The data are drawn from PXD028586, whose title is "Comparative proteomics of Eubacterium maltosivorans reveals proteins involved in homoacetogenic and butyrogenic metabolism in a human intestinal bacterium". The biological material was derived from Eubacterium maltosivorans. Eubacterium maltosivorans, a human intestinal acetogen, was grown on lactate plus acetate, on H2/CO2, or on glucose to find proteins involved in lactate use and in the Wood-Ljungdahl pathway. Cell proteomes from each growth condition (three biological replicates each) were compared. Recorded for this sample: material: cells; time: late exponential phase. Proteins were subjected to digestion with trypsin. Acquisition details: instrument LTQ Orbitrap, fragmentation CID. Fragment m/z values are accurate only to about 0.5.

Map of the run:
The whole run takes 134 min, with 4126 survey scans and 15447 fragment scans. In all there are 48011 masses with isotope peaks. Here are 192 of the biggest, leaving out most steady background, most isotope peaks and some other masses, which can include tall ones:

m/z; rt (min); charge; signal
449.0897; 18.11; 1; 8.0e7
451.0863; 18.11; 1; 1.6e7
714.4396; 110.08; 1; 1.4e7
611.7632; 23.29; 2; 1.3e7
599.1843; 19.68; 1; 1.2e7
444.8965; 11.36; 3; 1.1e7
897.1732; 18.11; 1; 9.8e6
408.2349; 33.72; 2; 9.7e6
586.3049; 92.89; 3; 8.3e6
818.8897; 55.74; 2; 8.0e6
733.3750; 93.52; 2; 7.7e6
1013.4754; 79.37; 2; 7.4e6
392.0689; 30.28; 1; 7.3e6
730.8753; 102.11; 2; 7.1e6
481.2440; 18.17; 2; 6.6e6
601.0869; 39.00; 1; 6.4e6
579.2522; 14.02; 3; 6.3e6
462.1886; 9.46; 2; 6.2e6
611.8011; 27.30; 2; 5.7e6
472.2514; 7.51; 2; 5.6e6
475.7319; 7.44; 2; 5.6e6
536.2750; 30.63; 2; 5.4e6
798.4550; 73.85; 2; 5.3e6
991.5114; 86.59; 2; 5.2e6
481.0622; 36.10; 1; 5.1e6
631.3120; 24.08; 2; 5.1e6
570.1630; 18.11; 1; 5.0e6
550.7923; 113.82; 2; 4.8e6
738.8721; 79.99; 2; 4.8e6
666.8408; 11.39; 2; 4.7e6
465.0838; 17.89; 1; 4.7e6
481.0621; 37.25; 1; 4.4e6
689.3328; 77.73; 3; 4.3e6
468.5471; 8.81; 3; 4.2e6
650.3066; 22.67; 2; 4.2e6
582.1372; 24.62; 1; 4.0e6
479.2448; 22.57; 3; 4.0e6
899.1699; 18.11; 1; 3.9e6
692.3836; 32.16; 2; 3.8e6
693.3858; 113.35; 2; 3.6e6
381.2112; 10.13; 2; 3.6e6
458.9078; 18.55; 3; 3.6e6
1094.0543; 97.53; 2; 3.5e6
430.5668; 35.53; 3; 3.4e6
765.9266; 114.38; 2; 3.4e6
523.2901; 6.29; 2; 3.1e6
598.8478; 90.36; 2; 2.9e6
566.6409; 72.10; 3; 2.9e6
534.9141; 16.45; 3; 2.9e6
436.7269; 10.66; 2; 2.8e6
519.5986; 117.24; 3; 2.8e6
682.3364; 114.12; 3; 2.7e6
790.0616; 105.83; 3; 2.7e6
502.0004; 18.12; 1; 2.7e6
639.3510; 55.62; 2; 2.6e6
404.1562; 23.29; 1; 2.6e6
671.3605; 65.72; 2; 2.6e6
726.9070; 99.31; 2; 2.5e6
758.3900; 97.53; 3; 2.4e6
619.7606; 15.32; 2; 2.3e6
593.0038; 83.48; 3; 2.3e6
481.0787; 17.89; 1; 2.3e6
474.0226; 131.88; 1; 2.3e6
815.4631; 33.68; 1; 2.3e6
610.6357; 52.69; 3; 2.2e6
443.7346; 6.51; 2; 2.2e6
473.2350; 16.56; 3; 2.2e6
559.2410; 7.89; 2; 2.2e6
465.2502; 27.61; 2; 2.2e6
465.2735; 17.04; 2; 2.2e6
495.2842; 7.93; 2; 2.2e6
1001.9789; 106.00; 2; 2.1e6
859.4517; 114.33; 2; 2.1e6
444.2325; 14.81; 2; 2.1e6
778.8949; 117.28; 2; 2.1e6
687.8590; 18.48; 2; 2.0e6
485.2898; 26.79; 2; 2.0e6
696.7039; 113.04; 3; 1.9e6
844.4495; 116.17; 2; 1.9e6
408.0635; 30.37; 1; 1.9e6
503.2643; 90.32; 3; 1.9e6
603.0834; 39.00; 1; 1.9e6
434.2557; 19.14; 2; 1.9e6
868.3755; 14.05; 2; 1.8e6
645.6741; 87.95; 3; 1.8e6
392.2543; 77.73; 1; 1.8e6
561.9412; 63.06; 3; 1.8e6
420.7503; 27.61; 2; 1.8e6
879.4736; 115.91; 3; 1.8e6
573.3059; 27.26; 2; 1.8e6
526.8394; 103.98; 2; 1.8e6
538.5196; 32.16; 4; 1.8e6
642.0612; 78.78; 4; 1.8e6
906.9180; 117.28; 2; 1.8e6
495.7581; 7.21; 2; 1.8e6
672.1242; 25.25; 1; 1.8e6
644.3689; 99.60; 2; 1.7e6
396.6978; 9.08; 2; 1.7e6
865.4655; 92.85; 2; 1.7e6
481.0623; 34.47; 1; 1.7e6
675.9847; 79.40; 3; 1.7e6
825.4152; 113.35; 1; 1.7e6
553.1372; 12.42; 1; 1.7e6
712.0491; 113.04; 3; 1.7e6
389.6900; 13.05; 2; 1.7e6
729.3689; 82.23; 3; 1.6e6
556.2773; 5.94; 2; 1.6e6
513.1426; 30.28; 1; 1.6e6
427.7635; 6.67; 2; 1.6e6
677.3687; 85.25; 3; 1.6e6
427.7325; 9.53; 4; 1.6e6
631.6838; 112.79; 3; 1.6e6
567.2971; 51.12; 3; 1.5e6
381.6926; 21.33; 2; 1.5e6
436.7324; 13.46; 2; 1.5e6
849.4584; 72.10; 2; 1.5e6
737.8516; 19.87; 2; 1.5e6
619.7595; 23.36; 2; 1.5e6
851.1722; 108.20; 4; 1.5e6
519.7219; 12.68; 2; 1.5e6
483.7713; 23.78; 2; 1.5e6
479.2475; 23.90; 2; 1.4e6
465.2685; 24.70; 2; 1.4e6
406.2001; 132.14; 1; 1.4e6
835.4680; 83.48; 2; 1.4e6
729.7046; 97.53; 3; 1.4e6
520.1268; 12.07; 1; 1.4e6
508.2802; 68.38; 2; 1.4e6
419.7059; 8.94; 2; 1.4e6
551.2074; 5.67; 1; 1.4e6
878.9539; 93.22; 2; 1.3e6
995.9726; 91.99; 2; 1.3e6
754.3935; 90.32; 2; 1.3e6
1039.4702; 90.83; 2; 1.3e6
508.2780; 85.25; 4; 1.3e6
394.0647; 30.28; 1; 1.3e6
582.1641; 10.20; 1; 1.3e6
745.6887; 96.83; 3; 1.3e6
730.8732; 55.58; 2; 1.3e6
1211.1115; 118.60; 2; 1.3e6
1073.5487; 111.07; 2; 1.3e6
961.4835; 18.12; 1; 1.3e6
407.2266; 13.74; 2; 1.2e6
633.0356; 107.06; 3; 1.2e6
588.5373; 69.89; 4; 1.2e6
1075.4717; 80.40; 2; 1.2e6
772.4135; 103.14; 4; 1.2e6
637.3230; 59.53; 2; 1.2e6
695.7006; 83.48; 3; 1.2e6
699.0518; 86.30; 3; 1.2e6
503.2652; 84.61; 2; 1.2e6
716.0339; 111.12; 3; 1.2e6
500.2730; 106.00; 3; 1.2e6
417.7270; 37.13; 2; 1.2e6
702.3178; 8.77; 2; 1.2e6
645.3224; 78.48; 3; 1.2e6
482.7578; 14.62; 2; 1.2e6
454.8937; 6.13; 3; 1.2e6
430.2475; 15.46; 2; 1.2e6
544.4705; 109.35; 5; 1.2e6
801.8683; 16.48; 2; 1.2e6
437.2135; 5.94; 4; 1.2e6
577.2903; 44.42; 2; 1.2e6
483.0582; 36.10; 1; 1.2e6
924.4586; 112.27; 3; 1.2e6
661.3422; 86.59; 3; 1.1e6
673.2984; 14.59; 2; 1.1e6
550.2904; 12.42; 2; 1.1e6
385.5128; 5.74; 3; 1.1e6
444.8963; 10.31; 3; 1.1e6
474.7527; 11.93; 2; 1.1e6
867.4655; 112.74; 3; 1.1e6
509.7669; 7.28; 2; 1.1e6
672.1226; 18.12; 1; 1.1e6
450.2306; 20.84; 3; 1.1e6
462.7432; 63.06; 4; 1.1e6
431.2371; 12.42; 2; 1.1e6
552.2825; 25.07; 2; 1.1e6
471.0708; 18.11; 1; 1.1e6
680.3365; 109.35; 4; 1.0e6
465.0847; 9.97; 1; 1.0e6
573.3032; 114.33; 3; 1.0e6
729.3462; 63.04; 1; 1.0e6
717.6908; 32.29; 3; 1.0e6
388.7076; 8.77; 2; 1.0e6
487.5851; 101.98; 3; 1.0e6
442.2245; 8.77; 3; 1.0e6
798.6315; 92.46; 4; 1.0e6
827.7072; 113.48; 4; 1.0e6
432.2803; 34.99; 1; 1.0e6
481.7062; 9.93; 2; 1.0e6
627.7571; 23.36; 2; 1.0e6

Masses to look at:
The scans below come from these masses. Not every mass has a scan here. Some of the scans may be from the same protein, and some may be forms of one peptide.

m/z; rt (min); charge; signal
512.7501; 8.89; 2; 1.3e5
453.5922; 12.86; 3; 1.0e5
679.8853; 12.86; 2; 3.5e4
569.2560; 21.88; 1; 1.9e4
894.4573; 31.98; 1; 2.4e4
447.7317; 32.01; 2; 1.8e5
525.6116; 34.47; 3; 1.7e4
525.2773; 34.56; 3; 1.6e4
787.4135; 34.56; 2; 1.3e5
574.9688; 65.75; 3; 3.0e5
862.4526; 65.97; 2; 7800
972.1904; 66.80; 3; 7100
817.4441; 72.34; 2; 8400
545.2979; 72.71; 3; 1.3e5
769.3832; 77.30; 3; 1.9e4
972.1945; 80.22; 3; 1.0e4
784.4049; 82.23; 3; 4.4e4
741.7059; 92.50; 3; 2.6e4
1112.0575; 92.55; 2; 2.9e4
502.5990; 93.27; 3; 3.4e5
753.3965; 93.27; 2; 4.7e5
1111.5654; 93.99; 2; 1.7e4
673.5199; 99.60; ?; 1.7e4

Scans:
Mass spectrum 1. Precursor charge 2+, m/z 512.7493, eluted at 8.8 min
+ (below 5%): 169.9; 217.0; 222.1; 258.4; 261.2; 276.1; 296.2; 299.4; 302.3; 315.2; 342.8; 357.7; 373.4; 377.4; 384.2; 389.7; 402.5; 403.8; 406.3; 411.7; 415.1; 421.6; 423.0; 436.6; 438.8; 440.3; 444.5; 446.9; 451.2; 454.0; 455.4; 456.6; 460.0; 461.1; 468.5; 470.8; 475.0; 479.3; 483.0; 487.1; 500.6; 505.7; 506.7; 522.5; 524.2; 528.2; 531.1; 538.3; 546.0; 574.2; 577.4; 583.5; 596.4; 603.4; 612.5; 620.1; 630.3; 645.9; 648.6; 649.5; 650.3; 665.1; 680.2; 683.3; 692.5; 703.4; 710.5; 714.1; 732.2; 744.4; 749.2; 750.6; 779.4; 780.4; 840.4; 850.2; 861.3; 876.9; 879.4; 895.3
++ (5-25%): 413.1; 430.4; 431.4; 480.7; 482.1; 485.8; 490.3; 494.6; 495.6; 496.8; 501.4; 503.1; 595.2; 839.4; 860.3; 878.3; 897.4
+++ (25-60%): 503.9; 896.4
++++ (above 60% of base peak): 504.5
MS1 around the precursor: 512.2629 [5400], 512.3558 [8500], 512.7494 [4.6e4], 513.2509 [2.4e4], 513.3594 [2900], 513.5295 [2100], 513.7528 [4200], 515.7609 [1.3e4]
Likeliest peptide: KGEDAFTEK (very high)
Protein: Amino acid ABC transporter substrate-binding protein (CPZ25_001720, A0A4P9C3Y4)
Peak labels:
ion	m/z
y8+	896.4
precursor-H2O++	503.9
y8+ iso1	897.4
y5+	595.2
b8+	878.3
b4+	430.4
y7+	839.4
b4-NH3+	413.1
y6+	710.5
b7+	749.2
y5+ iso1	596.4
y5-H2O+	577.4
y7+ iso1	840.4
b6-H2O+	630.3

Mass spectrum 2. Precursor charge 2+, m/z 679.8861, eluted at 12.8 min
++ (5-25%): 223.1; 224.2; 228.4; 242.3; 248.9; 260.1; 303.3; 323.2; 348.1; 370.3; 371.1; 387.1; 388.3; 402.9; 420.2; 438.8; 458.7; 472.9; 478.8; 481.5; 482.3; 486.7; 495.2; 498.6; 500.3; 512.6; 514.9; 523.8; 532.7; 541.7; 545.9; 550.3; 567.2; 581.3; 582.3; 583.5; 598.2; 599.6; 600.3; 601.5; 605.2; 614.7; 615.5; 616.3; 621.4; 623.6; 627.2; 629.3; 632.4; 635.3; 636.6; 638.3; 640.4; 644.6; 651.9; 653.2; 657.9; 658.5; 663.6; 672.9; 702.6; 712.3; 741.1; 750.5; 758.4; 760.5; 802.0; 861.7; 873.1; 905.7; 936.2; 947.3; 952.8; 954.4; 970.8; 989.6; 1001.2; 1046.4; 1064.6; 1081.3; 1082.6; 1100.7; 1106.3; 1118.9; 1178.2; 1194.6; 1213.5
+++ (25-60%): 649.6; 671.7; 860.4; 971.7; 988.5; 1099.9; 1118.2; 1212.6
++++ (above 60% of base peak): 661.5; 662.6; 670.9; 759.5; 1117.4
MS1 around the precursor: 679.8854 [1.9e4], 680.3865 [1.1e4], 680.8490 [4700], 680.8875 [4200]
Likeliest peptide: LKEQTGTNVQIK (very high)
Protein: Amino acid ABC transporter substrate-binding protein (CPZ25_001720, A0A4P9C3Y4)
Peak labels:
ion	m/z
y10+	1117.4
precursor-H2O++	670.9
y7+	759.5
y8+	860.4
y10+ iso1	1118.2
y9+	988.5
b11+	1212.6
y11++	623.6
b5-H2O+	582.3
y7+ iso1	760.5
b4-NH3+	482.3
b7+	758.4
b5+	600.3
b6-NH3+	640.4
b11+ iso1	1213.5
y9+ iso1	989.6
b10++ or y10-H2O++	550.3
b2+	242.3
b11-H2O+	1194.6
b5-H2O+ iso1	583.5
b2-H2O+	224.2
b10-NH3+	1082.6
y2+	260.1
y3-H2O+	370.3

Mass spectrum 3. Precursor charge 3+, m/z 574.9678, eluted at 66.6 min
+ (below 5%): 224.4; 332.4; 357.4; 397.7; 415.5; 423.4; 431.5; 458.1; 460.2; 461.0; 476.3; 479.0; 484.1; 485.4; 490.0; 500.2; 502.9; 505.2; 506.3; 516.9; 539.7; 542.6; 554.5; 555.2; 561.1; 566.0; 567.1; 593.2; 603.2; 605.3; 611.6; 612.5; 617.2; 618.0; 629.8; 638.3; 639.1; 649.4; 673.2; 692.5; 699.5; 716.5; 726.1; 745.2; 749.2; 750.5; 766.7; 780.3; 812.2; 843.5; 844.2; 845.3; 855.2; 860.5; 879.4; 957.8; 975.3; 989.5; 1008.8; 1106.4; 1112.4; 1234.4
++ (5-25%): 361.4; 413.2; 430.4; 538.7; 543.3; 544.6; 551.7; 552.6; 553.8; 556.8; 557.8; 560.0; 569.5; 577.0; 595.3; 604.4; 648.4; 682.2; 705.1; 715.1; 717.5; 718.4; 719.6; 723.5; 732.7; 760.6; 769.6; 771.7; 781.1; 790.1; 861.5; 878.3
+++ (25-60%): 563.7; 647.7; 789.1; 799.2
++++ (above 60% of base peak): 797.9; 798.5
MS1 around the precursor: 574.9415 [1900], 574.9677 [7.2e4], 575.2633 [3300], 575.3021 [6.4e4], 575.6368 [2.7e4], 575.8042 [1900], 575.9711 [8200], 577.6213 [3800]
Likeliest peptide: KGEDAFTEKLNETLK (very high)
Protein: Amino acid ABC transporter substrate-binding protein (CPZ25_001720, A0A4P9C3Y4)
Peak labels:
ion	m/z
y14++	797.9
b14++	789.1
y11++	647.7
y6+	717.5
y12++	705.1
y9++	538.7
b6+	648.4
y5+	604.4
y13++	769.6
b12++	682.2
b4+	430.4
y3+	361.4
b4-NH3+	413.2
y6+ iso1	718.4
y7++	423.4
y6-H2O+	699.5
b4+ iso1	431.5
y5+ iso1	605.3
b6+ iso1	649.4

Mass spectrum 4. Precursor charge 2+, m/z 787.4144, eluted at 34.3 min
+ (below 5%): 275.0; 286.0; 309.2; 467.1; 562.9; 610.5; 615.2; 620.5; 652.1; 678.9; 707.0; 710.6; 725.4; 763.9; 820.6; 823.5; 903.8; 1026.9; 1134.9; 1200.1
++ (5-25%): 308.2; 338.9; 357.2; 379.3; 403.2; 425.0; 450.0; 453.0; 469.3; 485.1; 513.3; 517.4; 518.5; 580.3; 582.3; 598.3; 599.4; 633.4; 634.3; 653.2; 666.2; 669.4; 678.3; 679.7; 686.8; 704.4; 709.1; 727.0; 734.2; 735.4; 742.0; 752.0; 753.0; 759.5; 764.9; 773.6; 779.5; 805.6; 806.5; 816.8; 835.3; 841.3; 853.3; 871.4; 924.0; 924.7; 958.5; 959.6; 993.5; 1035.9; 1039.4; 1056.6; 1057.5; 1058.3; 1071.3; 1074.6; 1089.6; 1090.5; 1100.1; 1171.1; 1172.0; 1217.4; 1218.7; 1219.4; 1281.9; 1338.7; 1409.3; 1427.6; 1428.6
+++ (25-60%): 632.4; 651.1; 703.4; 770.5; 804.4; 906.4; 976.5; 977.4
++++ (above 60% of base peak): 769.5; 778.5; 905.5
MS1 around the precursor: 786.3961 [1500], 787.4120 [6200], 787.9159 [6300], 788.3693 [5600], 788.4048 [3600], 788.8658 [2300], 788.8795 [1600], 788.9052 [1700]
Likeliest peptide: TVGVQLATTADNGAQK (very high)
Protein: Amino acid ABC transporter substrate-binding protein (CPZ25_001720, A0A4P9C3Y4)
Peak labels:
ion	m/z
precursor-H2O++	778.5
y9+	905.5
y10+	976.5
y8+	804.4
y7+	703.4
y9+ iso1	906.4
y10+ iso1	977.4
y6+	632.4
y5+	517.4
b6-H2O+	580.3
b7+	669.4
y7+ iso1	704.4
y11+	1089.6
b11+	1057.5
y11+ iso1	1090.5
y6+ iso1	633.4
y8+ iso1	805.6
b9+	871.4
y4+	403.2
b6+	598.3
b4+	357.2
b11+ iso1	1058.3
b15+	1427.6
y10-H2O+	958.5
y6-NH3+	615.2

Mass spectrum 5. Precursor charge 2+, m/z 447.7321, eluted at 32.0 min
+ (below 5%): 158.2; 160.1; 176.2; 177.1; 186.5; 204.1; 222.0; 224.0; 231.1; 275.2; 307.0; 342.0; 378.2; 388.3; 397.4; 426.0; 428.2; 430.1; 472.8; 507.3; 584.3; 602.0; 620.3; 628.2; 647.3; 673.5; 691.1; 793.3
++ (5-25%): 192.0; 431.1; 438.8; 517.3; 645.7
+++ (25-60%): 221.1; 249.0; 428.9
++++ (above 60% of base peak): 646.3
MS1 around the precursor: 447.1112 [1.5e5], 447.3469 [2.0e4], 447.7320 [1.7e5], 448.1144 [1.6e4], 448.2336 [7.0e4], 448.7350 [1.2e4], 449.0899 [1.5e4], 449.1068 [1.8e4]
Likeliest peptide: TFEELAGK (very high)
Protein: Amino acid ABC transporter substrate-binding protein (CPZ25_001720, A0A4P9C3Y4)
Peak labels:
ion	m/z
y6+	646.3
a2+	221.1
b2+	249.0
precursor-H2O++	438.8
y5+	517.3
y6+ iso1	647.3
y2+	204.1
y3+	275.2
y7+	793.3
b3+	378.2
y7++	397.4
b5+	620.3
y4+	388.3

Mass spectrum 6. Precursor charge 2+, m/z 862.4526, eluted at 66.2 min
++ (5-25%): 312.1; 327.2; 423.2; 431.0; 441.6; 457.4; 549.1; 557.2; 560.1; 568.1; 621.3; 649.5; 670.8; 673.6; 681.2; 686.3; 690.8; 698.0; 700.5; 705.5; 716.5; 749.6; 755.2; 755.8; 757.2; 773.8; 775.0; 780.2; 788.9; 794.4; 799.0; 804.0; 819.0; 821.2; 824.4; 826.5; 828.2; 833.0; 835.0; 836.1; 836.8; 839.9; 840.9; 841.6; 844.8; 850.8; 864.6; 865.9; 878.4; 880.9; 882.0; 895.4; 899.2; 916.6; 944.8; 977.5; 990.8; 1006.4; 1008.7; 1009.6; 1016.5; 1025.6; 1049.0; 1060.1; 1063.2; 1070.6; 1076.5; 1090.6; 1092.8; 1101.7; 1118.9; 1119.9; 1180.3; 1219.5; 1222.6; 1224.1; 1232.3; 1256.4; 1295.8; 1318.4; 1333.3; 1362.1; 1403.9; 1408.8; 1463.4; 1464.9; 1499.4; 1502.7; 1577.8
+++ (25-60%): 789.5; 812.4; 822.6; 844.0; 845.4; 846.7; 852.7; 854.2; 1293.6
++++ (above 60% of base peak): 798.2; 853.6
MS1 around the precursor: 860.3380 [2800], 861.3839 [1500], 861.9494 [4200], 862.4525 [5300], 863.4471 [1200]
Likeliest peptide: KGEDAFTEKLNETLK as its M+1 isotope (very high)
Protein: Amino acid ABC transporter substrate-binding protein (CPZ25_001720, A0A4P9C3Y4)
Peak labels:
ion	m/z
y14++	798.2
y7+	845.4
y11+	1293.6
precursor-H2O++	852.7
y12+	1408.8
b9+	1006.4
y10+	1222.6
y7++	423.2
b8+	878.4

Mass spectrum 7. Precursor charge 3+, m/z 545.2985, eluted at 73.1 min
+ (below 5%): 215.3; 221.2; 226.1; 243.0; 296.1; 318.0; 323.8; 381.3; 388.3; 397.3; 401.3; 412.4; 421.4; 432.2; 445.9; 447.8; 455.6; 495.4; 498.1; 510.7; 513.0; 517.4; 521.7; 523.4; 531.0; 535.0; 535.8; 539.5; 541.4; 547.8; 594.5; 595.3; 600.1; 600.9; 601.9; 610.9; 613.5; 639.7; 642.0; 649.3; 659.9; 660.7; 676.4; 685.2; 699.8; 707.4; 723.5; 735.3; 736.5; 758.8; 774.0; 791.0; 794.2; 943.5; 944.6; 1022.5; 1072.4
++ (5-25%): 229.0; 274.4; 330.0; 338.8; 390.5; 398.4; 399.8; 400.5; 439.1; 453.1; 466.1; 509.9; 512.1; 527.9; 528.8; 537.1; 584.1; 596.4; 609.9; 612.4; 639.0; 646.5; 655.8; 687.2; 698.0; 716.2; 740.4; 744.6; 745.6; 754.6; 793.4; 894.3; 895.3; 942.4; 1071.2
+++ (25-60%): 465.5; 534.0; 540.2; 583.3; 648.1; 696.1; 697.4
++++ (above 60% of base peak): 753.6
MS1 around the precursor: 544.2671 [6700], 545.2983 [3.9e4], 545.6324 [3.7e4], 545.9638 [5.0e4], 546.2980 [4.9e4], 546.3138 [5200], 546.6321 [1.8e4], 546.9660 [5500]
Likeliest peptide: KDATPVKTFEELAGK (very high)
Protein: Amino acid ABC transporter substrate-binding protein (CPZ25_001720, A0A4P9C3Y4)
Peak labels:
ion	m/z
y14++	753.6
y13++	696.1
b14++ or y14-H2O++	744.6
y8+	894.3
b6+	612.4
b7+	740.4
y7+	793.4
y8+ iso1	895.3
b6+ iso1	613.5
y5+	517.4
y9+	1022.5

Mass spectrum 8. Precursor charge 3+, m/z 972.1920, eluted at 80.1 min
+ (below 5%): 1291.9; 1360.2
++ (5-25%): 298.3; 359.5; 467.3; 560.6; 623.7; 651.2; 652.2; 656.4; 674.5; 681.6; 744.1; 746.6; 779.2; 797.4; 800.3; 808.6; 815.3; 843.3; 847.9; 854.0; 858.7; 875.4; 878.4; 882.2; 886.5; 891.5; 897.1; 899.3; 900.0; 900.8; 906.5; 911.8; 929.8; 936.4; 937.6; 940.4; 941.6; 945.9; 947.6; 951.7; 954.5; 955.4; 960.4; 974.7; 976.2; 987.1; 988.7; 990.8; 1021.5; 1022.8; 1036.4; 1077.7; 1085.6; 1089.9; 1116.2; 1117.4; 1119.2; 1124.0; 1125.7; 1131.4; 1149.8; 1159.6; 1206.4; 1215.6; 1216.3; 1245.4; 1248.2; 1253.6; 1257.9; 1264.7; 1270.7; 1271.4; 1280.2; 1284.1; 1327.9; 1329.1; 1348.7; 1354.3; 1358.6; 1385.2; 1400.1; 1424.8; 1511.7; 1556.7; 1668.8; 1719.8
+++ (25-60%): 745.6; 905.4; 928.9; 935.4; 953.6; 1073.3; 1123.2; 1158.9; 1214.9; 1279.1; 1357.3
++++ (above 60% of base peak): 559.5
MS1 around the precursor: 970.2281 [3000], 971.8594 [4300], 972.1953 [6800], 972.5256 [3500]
Likeliest peptide: TVGVQLATTADNGAQKLKEQTGTNVQIK as its M+1 isotope (low); else TVGVQLATTADNGAQ(+0.98)KLKEQTGTNVQIK (very low); else TVGVQLATTADN(+0.98)GAQKLKEQTGTNVQIK (very low)
Protein: Amino acid ABC transporter substrate-binding protein (CPZ25_001720, A0A4P9C3Y4)
Peak labels (top candidate):
ion	m/z
y10++	559.5
y21++	1123.2
y26+++	905.4
y22++	1158.9
y24++	1279.1
y17++	928.9
y26++	1357.3
b18++	899.3
y10+	1117.4
y23-H2O++	1206.4
y12+	1358.6
b7-H2O+	651.2
y22-H2O++	1149.8
b17+	1668.8
b26++	1327.9
y13++	744.1
y9+	988.7
b5-H2O+	467.3
b7-H2O+ iso1	652.2

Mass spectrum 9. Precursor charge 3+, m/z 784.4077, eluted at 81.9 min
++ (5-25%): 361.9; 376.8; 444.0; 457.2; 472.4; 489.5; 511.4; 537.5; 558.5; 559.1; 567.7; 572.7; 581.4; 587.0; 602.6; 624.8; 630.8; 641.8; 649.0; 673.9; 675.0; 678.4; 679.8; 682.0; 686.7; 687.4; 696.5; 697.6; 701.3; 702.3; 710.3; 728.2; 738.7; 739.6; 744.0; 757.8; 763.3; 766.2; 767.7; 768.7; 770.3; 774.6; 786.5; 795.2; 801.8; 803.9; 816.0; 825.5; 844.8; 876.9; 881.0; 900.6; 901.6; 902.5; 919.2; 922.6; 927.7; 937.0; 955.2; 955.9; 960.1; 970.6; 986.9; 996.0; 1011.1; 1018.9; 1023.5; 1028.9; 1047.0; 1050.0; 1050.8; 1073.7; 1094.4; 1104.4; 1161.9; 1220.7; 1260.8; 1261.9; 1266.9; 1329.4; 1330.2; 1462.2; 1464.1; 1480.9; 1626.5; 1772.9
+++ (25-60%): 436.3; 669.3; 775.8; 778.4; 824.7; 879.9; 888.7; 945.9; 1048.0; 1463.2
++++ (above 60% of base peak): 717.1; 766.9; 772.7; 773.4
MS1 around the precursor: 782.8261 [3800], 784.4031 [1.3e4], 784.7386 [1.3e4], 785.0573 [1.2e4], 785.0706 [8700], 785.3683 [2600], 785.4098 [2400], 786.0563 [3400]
Likeliest peptide: QEGFNQTNPYVSN(+0.98)GIVIVSRK (high)
Protein: Amino acid ABC transporter substrate-binding protein (CPZ25_001720, A0A4P9C3Y4)
Peak labels:
ion	m/z
y13++	717.1
y17++	945.9
y19++	1048.0
y15++	824.7
y8++	436.3
y16++	888.7
precursor-H2O+++	778.4
y10++	537.5
b6-NH3+	687.4
y10+	1073.7
y4+	489.5
y6+	701.3
y18++	1018.9
b10-H2O++	581.4
y5+	602.6
y17+++ or b11-H2O++	630.8
y18+++	679.8

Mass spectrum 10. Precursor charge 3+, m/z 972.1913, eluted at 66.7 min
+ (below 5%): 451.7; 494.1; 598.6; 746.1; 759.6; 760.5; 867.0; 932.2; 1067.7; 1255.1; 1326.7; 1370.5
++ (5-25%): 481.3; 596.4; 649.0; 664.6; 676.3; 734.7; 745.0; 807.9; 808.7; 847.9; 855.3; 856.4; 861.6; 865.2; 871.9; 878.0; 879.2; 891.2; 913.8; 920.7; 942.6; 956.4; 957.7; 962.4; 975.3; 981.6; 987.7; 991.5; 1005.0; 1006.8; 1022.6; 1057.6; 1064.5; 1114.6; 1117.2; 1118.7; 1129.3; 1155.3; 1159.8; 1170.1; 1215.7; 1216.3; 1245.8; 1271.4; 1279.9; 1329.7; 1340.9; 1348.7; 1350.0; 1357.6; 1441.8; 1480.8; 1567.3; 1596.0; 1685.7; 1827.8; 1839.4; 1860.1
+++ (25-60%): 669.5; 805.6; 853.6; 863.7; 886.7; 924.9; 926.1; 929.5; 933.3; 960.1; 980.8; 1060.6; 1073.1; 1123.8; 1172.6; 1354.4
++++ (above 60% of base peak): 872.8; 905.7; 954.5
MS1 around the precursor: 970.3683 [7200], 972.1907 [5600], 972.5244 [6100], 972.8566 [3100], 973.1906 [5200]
Likeliest peptide: TVGVQLATTADN(+0.98)GAQKLKEQTGTNVQIK (moderate); else TVGVQLATTADNGAQKLKEQTGTN(+0.98)VQIK (very low); else TVGVQLATTADNGAQKLKEQTGTNVQ(+0.98)IK (very low)
Protein: Amino acid ABC transporter substrate-binding protein (CPZ25_001720, A0A4P9C3Y4), if the peptide is right
Peak labels (top candidate):
ion	m/z
y26+++	905.7
y24+++ or b9-H2O+	853.6
y17++	929.5
b7+	669.5
y21++	1123.8
b12+	1172.6
y25+++	886.7
y20++	1073.1
y24++	1279.9
b11+	1057.6
y19++	1022.6
y16++	871.9
y25++	1329.7
b10+	942.6
y23++	1215.7
y14++	807.9
y17-H2O++	920.7
y26++	1357.6
y11+	1245.8
y26-H2O++	1348.7
y7+	759.6
b25-H2O++	1255.1

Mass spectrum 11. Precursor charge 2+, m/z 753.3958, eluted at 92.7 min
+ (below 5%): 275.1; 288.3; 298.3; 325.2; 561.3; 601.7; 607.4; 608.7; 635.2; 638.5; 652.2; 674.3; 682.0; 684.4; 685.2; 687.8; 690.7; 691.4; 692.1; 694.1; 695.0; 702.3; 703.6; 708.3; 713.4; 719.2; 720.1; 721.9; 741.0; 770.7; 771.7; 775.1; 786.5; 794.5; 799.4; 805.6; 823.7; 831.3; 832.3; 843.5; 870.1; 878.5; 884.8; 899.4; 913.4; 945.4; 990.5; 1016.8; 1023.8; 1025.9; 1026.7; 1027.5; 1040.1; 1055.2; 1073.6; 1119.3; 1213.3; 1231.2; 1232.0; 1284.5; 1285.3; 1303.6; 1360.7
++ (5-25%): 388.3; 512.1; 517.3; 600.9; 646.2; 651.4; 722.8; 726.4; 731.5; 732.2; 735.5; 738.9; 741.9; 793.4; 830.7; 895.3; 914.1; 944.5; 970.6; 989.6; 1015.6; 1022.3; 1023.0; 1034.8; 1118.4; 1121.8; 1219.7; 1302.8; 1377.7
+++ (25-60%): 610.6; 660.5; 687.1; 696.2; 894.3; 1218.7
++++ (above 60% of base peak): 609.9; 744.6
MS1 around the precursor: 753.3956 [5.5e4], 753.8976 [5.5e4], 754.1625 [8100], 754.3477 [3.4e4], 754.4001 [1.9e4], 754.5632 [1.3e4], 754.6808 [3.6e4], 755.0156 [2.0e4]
Against scan 7, this peptide measures about 128.10 Da lighter. Recurring here: scan 7's y5+, y7+, y8+, y9+ and y13++.
Likeliest peptide: DATPVKTFEELAGK (very high)
Protein: Amino acid ABC transporter substrate-binding protein (CPZ25_001720, A0A4P9C3Y4)
Peak labels:
ion	m/z
precursor-H2O++	744.6
y11++	609.9
y13++	696.2
y11+	1218.7
y13-H2O++	687.1
y12++	660.5
y8+	894.3
y9+	1022.3
b10+	1118.4
y7+	793.4
y11+ iso1	1219.7
b12+ or y12-NH3+	1302.8
y9++	512.1
y8+ iso1	895.3
y6+	646.2
y10+	1121.8
y12-H2O++	651.4
y11-H2O++	600.9
b9+	989.6
y4+	388.3
y5+	517.3
y3+	275.1
b9+ iso1	990.5
b10+ iso1	1119.3
b8-NH3+	843.5
y7+ iso1	794.5
b7+	713.4

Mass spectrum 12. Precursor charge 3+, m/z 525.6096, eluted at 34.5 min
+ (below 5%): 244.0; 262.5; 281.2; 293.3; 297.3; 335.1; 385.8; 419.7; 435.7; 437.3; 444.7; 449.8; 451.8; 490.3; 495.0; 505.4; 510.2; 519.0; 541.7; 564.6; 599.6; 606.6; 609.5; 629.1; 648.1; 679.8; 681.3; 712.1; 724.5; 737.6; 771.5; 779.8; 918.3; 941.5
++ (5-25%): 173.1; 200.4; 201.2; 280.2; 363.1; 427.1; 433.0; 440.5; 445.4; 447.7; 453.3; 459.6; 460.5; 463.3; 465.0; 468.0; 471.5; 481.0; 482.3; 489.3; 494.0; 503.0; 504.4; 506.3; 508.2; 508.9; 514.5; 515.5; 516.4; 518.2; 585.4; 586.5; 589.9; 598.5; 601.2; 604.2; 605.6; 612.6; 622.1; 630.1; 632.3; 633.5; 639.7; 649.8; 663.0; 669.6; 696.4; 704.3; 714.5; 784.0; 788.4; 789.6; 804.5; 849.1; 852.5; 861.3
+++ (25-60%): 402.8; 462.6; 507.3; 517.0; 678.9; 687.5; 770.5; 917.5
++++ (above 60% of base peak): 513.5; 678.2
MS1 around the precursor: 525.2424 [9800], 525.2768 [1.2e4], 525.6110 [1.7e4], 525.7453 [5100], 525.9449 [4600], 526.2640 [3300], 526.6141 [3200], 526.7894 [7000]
Likeliest peptide: TVGVQLATTADNGAQK as its M+1 isotope (moderate); else TVGVQLATTADN(+0.98)GAQK (very low)
Protein: Amino acid ABC transporter substrate-binding protein (CPZ25_001720, A0A4P9C3Y4)
Peak labels (top candidate):
ion	m/z
y5+	517.0
b8+	770.5
y14++	687.5
y8++	402.8
y6+	632.3
a2+	173.1
y9++	453.3
y8+	804.5
y5+ iso1	518.2
b2+	201.2
b6+	598.5
b8+ iso1	771.5
b6+ iso1	599.6

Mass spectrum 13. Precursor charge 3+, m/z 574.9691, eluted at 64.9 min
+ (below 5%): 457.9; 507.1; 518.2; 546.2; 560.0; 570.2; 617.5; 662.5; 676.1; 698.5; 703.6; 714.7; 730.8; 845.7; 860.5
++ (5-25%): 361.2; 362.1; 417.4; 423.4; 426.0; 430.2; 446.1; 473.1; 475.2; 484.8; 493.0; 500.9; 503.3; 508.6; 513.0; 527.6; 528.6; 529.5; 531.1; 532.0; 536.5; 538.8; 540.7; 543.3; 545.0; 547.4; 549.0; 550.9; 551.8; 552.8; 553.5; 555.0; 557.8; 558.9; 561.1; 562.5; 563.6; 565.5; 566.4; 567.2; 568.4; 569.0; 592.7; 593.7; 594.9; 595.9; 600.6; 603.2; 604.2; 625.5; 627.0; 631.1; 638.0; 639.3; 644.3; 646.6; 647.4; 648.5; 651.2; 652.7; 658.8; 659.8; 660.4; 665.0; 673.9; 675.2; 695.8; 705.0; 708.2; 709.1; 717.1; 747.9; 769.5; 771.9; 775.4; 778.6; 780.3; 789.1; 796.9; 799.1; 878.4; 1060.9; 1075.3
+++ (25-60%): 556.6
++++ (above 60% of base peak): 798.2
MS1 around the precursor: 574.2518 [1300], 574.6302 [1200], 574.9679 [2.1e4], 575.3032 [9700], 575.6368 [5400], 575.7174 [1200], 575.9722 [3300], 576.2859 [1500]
The same precursor as scan 3, but 2 min earlier. Recurring here: scan 3's b4+, y3+, y7++, y9++, y11++, y12++ and y14++.
Likeliest peptide: KGEDAFTEKLNETLK (very high)
Protein: Amino acid ABC transporter substrate-binding protein (CPZ25_001720, A0A4P9C3Y4)
Peak labels:
ion	m/z
y14++	798.2
b14++ or y14-H2O++	789.1
b8+	878.4
y11++	647.4
y7++	423.4
y9++	538.8
y12++	705.0
y3+	361.2
b4+	430.2

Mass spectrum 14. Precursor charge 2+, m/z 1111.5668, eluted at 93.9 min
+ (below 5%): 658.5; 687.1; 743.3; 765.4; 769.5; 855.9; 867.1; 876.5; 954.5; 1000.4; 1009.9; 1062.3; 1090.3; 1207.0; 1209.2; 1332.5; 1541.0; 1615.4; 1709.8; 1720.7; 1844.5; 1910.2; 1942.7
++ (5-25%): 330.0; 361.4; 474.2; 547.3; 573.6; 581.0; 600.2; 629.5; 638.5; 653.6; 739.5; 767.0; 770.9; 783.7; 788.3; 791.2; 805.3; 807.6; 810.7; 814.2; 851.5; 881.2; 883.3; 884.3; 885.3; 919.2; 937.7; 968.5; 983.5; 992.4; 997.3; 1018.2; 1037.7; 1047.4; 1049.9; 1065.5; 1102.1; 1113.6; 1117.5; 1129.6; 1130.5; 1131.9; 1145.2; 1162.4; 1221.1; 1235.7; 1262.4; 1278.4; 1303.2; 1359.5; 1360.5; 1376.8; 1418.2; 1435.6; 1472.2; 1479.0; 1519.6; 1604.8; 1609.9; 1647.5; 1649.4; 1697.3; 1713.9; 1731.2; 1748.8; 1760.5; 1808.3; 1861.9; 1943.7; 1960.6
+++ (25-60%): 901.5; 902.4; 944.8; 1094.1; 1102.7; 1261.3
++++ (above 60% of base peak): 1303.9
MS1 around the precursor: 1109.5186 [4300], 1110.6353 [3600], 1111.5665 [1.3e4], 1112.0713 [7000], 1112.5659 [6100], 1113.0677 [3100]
Relative to scan 9, this peptide measures about 129.08 Da lighter. Shifted by that mass, divided by the ion's charge: that scan's y10+ to 944.8 (y9+ here), y17++ to 881.2 (y16++ here), y18++ to 954.5 (y17++ here).
Likeliest peptide: QEGFNQTNPYVSNGIVIVSR (very high)
Protein: Amino acid ABC transporter substrate-binding protein (CPZ25_001720, A0A4P9C3Y4)
Peak labels:
ion	m/z
y12+	1303.9
precursor-H2O++	1102.7
b8-H2O+	901.5
y9+	944.8
b7-NH3+	788.3
b8+	919.2
y4+	474.2
b17+	1861.9
y5+	573.6
y3+	361.4
b7+	805.3
y16++	881.2
b16+	1748.8
b14-NH3+	1519.6
b11+	1278.4
y17++	954.5

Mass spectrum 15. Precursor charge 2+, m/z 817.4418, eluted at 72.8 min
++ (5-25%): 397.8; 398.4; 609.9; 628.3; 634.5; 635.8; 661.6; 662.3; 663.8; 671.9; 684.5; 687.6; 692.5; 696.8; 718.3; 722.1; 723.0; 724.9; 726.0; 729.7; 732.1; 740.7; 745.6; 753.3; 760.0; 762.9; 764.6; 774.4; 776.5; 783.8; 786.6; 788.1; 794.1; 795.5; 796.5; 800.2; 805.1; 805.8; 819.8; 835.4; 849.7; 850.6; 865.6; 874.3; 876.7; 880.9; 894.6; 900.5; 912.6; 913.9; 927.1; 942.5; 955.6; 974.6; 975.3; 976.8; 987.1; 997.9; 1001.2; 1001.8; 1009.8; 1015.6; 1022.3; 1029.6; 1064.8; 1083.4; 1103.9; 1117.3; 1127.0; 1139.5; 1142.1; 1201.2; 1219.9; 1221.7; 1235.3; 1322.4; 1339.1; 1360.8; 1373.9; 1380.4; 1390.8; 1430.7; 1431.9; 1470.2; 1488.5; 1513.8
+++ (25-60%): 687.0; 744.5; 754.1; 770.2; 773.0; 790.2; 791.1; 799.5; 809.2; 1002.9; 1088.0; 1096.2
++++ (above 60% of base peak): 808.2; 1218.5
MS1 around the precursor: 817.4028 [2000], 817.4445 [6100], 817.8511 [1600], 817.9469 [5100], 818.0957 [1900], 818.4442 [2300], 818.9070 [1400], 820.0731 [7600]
Likeliest peptide: KDATPVKTFEELAGK (high)
Protein: Amino acid ABC transporter substrate-binding protein (CPZ25_001720, A0A4P9C3Y4)
Peak labels:
ion	m/z
precursor-H2O++	808.2
y11+	1218.5
b13+	1430.7
y13+	1390.8
y8+	894.6
b13+ iso1	1431.9

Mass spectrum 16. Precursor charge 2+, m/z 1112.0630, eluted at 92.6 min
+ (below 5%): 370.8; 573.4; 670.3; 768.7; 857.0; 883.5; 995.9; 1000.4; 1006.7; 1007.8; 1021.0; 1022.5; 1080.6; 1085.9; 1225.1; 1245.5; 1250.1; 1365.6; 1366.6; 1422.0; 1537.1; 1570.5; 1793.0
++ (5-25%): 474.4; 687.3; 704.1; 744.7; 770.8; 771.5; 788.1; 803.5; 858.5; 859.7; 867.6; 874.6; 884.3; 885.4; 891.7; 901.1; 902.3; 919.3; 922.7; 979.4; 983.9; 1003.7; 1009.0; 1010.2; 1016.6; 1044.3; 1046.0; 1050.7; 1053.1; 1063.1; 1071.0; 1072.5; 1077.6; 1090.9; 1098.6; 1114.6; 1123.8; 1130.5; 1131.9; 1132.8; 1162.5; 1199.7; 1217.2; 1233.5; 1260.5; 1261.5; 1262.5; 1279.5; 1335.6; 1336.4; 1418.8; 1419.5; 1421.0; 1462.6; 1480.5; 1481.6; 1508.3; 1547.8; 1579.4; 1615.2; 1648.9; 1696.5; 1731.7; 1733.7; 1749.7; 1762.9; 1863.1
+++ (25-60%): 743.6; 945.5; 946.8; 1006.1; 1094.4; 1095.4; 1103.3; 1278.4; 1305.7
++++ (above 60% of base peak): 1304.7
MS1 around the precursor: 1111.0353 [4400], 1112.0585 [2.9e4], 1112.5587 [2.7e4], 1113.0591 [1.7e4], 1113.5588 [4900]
Against scan 14, the neutral mass is about 0.99 Da heavier. Shared peaks include scan 14's b8+, b11+, y4+ and y5+.
Likeliest peptide: QEGFNQTNPYVSN(+0.98)GIVIVSR (very high)
Protein: Amino acid ABC transporter substrate-binding protein (CPZ25_001720, A0A4P9C3Y4)
Peak labels:
ion	m/z
y12+	1304.7
y9+	945.5
precursor-H2O++	1103.3
y12+ iso1	1305.7
b11+	1278.4
y7+	743.6
b11-NH3+	1261.5
b17+	1863.1
b13+ iso1	1481.6
b8-NH3+	902.3
b13+	1480.5
y4+	474.4
y8+	858.5
y18++	983.9
b6-NH3+	687.3
b11-NH3+ iso1	1262.5
b10-NH3+	1162.5
b16+	1749.7
b16-H2O+	1731.7
b8+	919.3
b11-H2O+	1260.5
y7+ iso1	744.7
b13-H2O+	1462.6
y13+	1418.8
b11+ iso1	1279.5
b9+	1016.6
y5+	573.4
b12+ iso1	1366.6
b12+	1365.6

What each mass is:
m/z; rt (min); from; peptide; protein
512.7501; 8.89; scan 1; KGEDAFTEK; Amino acid ABC transporter substrate-binding protein (A0A4P9C3Y4)
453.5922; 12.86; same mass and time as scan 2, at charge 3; LKEQTGTNVQIK; Amino acid ABC transporter substrate-binding protein (A0A4P9C3Y4)
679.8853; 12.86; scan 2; LKEQTGTNVQIK; Amino acid ABC transporter substrate-binding protein (A0A4P9C3Y4)
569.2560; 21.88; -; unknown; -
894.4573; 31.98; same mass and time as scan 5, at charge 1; TFEELAGK; Amino acid ABC transporter substrate-binding protein (A0A4P9C3Y4)
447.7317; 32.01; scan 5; TFEELAGK; Amino acid ABC transporter substrate-binding protein (A0A4P9C3Y4)
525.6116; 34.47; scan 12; TVGVQLATTADNGAQK as its M+1 isotope (uncertain); Amino acid ABC transporter substrate-binding protein (A0A4P9C3Y4)
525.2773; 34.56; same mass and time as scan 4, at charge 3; TVGVQLATTADNGAQK; Amino acid ABC transporter substrate-binding protein (A0A4P9C3Y4)
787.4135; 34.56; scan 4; TVGVQLATTADNGAQK; Amino acid ABC transporter substrate-binding protein (A0A4P9C3Y4)
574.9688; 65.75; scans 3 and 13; KGEDAFTEKLNETLK; Amino acid ABC transporter substrate-binding protein (A0A4P9C3Y4)
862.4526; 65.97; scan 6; KGEDAFTEKLNETLK as its M+1 isotope; Amino acid ABC transporter substrate-binding protein (A0A4P9C3Y4)
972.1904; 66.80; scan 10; TVGVQLATTADN(+0.98)GAQKLKEQTGTNVQIK (uncertain); Amino acid ABC transporter substrate-binding protein (A0A4P9C3Y4), if the peptide is right
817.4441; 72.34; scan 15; KDATPVKTFEELAGK; Amino acid ABC transporter substrate-binding protein (A0A4P9C3Y4)
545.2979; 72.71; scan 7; KDATPVKTFEELAGK; Amino acid ABC transporter substrate-binding protein (A0A4P9C3Y4)
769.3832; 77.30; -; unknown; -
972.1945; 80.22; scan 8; TVGVQLATTADNGAQKLKEQTGTNVQIK as its M+1 isotope (modification uncertain); Amino acid ABC transporter substrate-binding protein (A0A4P9C3Y4)
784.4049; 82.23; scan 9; QEGFNQTNPYVSN(+0.98)GIVIVSRK; Amino acid ABC transporter substrate-binding protein (A0A4P9C3Y4)
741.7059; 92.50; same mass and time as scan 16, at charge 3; QEGFNQTNPYVSN(+0.98)GIVIVSR; Amino acid ABC transporter substrate-binding protein (A0A4P9C3Y4)
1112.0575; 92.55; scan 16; QEGFNQTNPYVSN(+0.98)GIVIVSR; Amino acid ABC transporter substrate-binding protein (A0A4P9C3Y4)
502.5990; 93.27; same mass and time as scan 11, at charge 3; DATPVKTFEELAGK; Amino acid ABC transporter substrate-binding protein (A0A4P9C3Y4)
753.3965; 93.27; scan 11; DATPVKTFEELAGK; Amino acid ABC transporter substrate-binding protein (A0A4P9C3Y4)
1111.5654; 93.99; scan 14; QEGFNQTNPYVSNGIVIVSR; Amino acid ABC transporter substrate-binding protein (A0A4P9C3Y4)
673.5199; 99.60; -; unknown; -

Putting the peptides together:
- Scans 1, 2, 3, 4, 5, 6, 7, 8, 9, 11, 12, 13, 14, 15 and 16: 10 peptides of Amino acid ABC transporter substrate-binding protein (CPZ25_001720, A0A4P9C3Y4). These scans cover residues 115-177 and 233-247 of its 279 residues. Scan 10 may belong here too.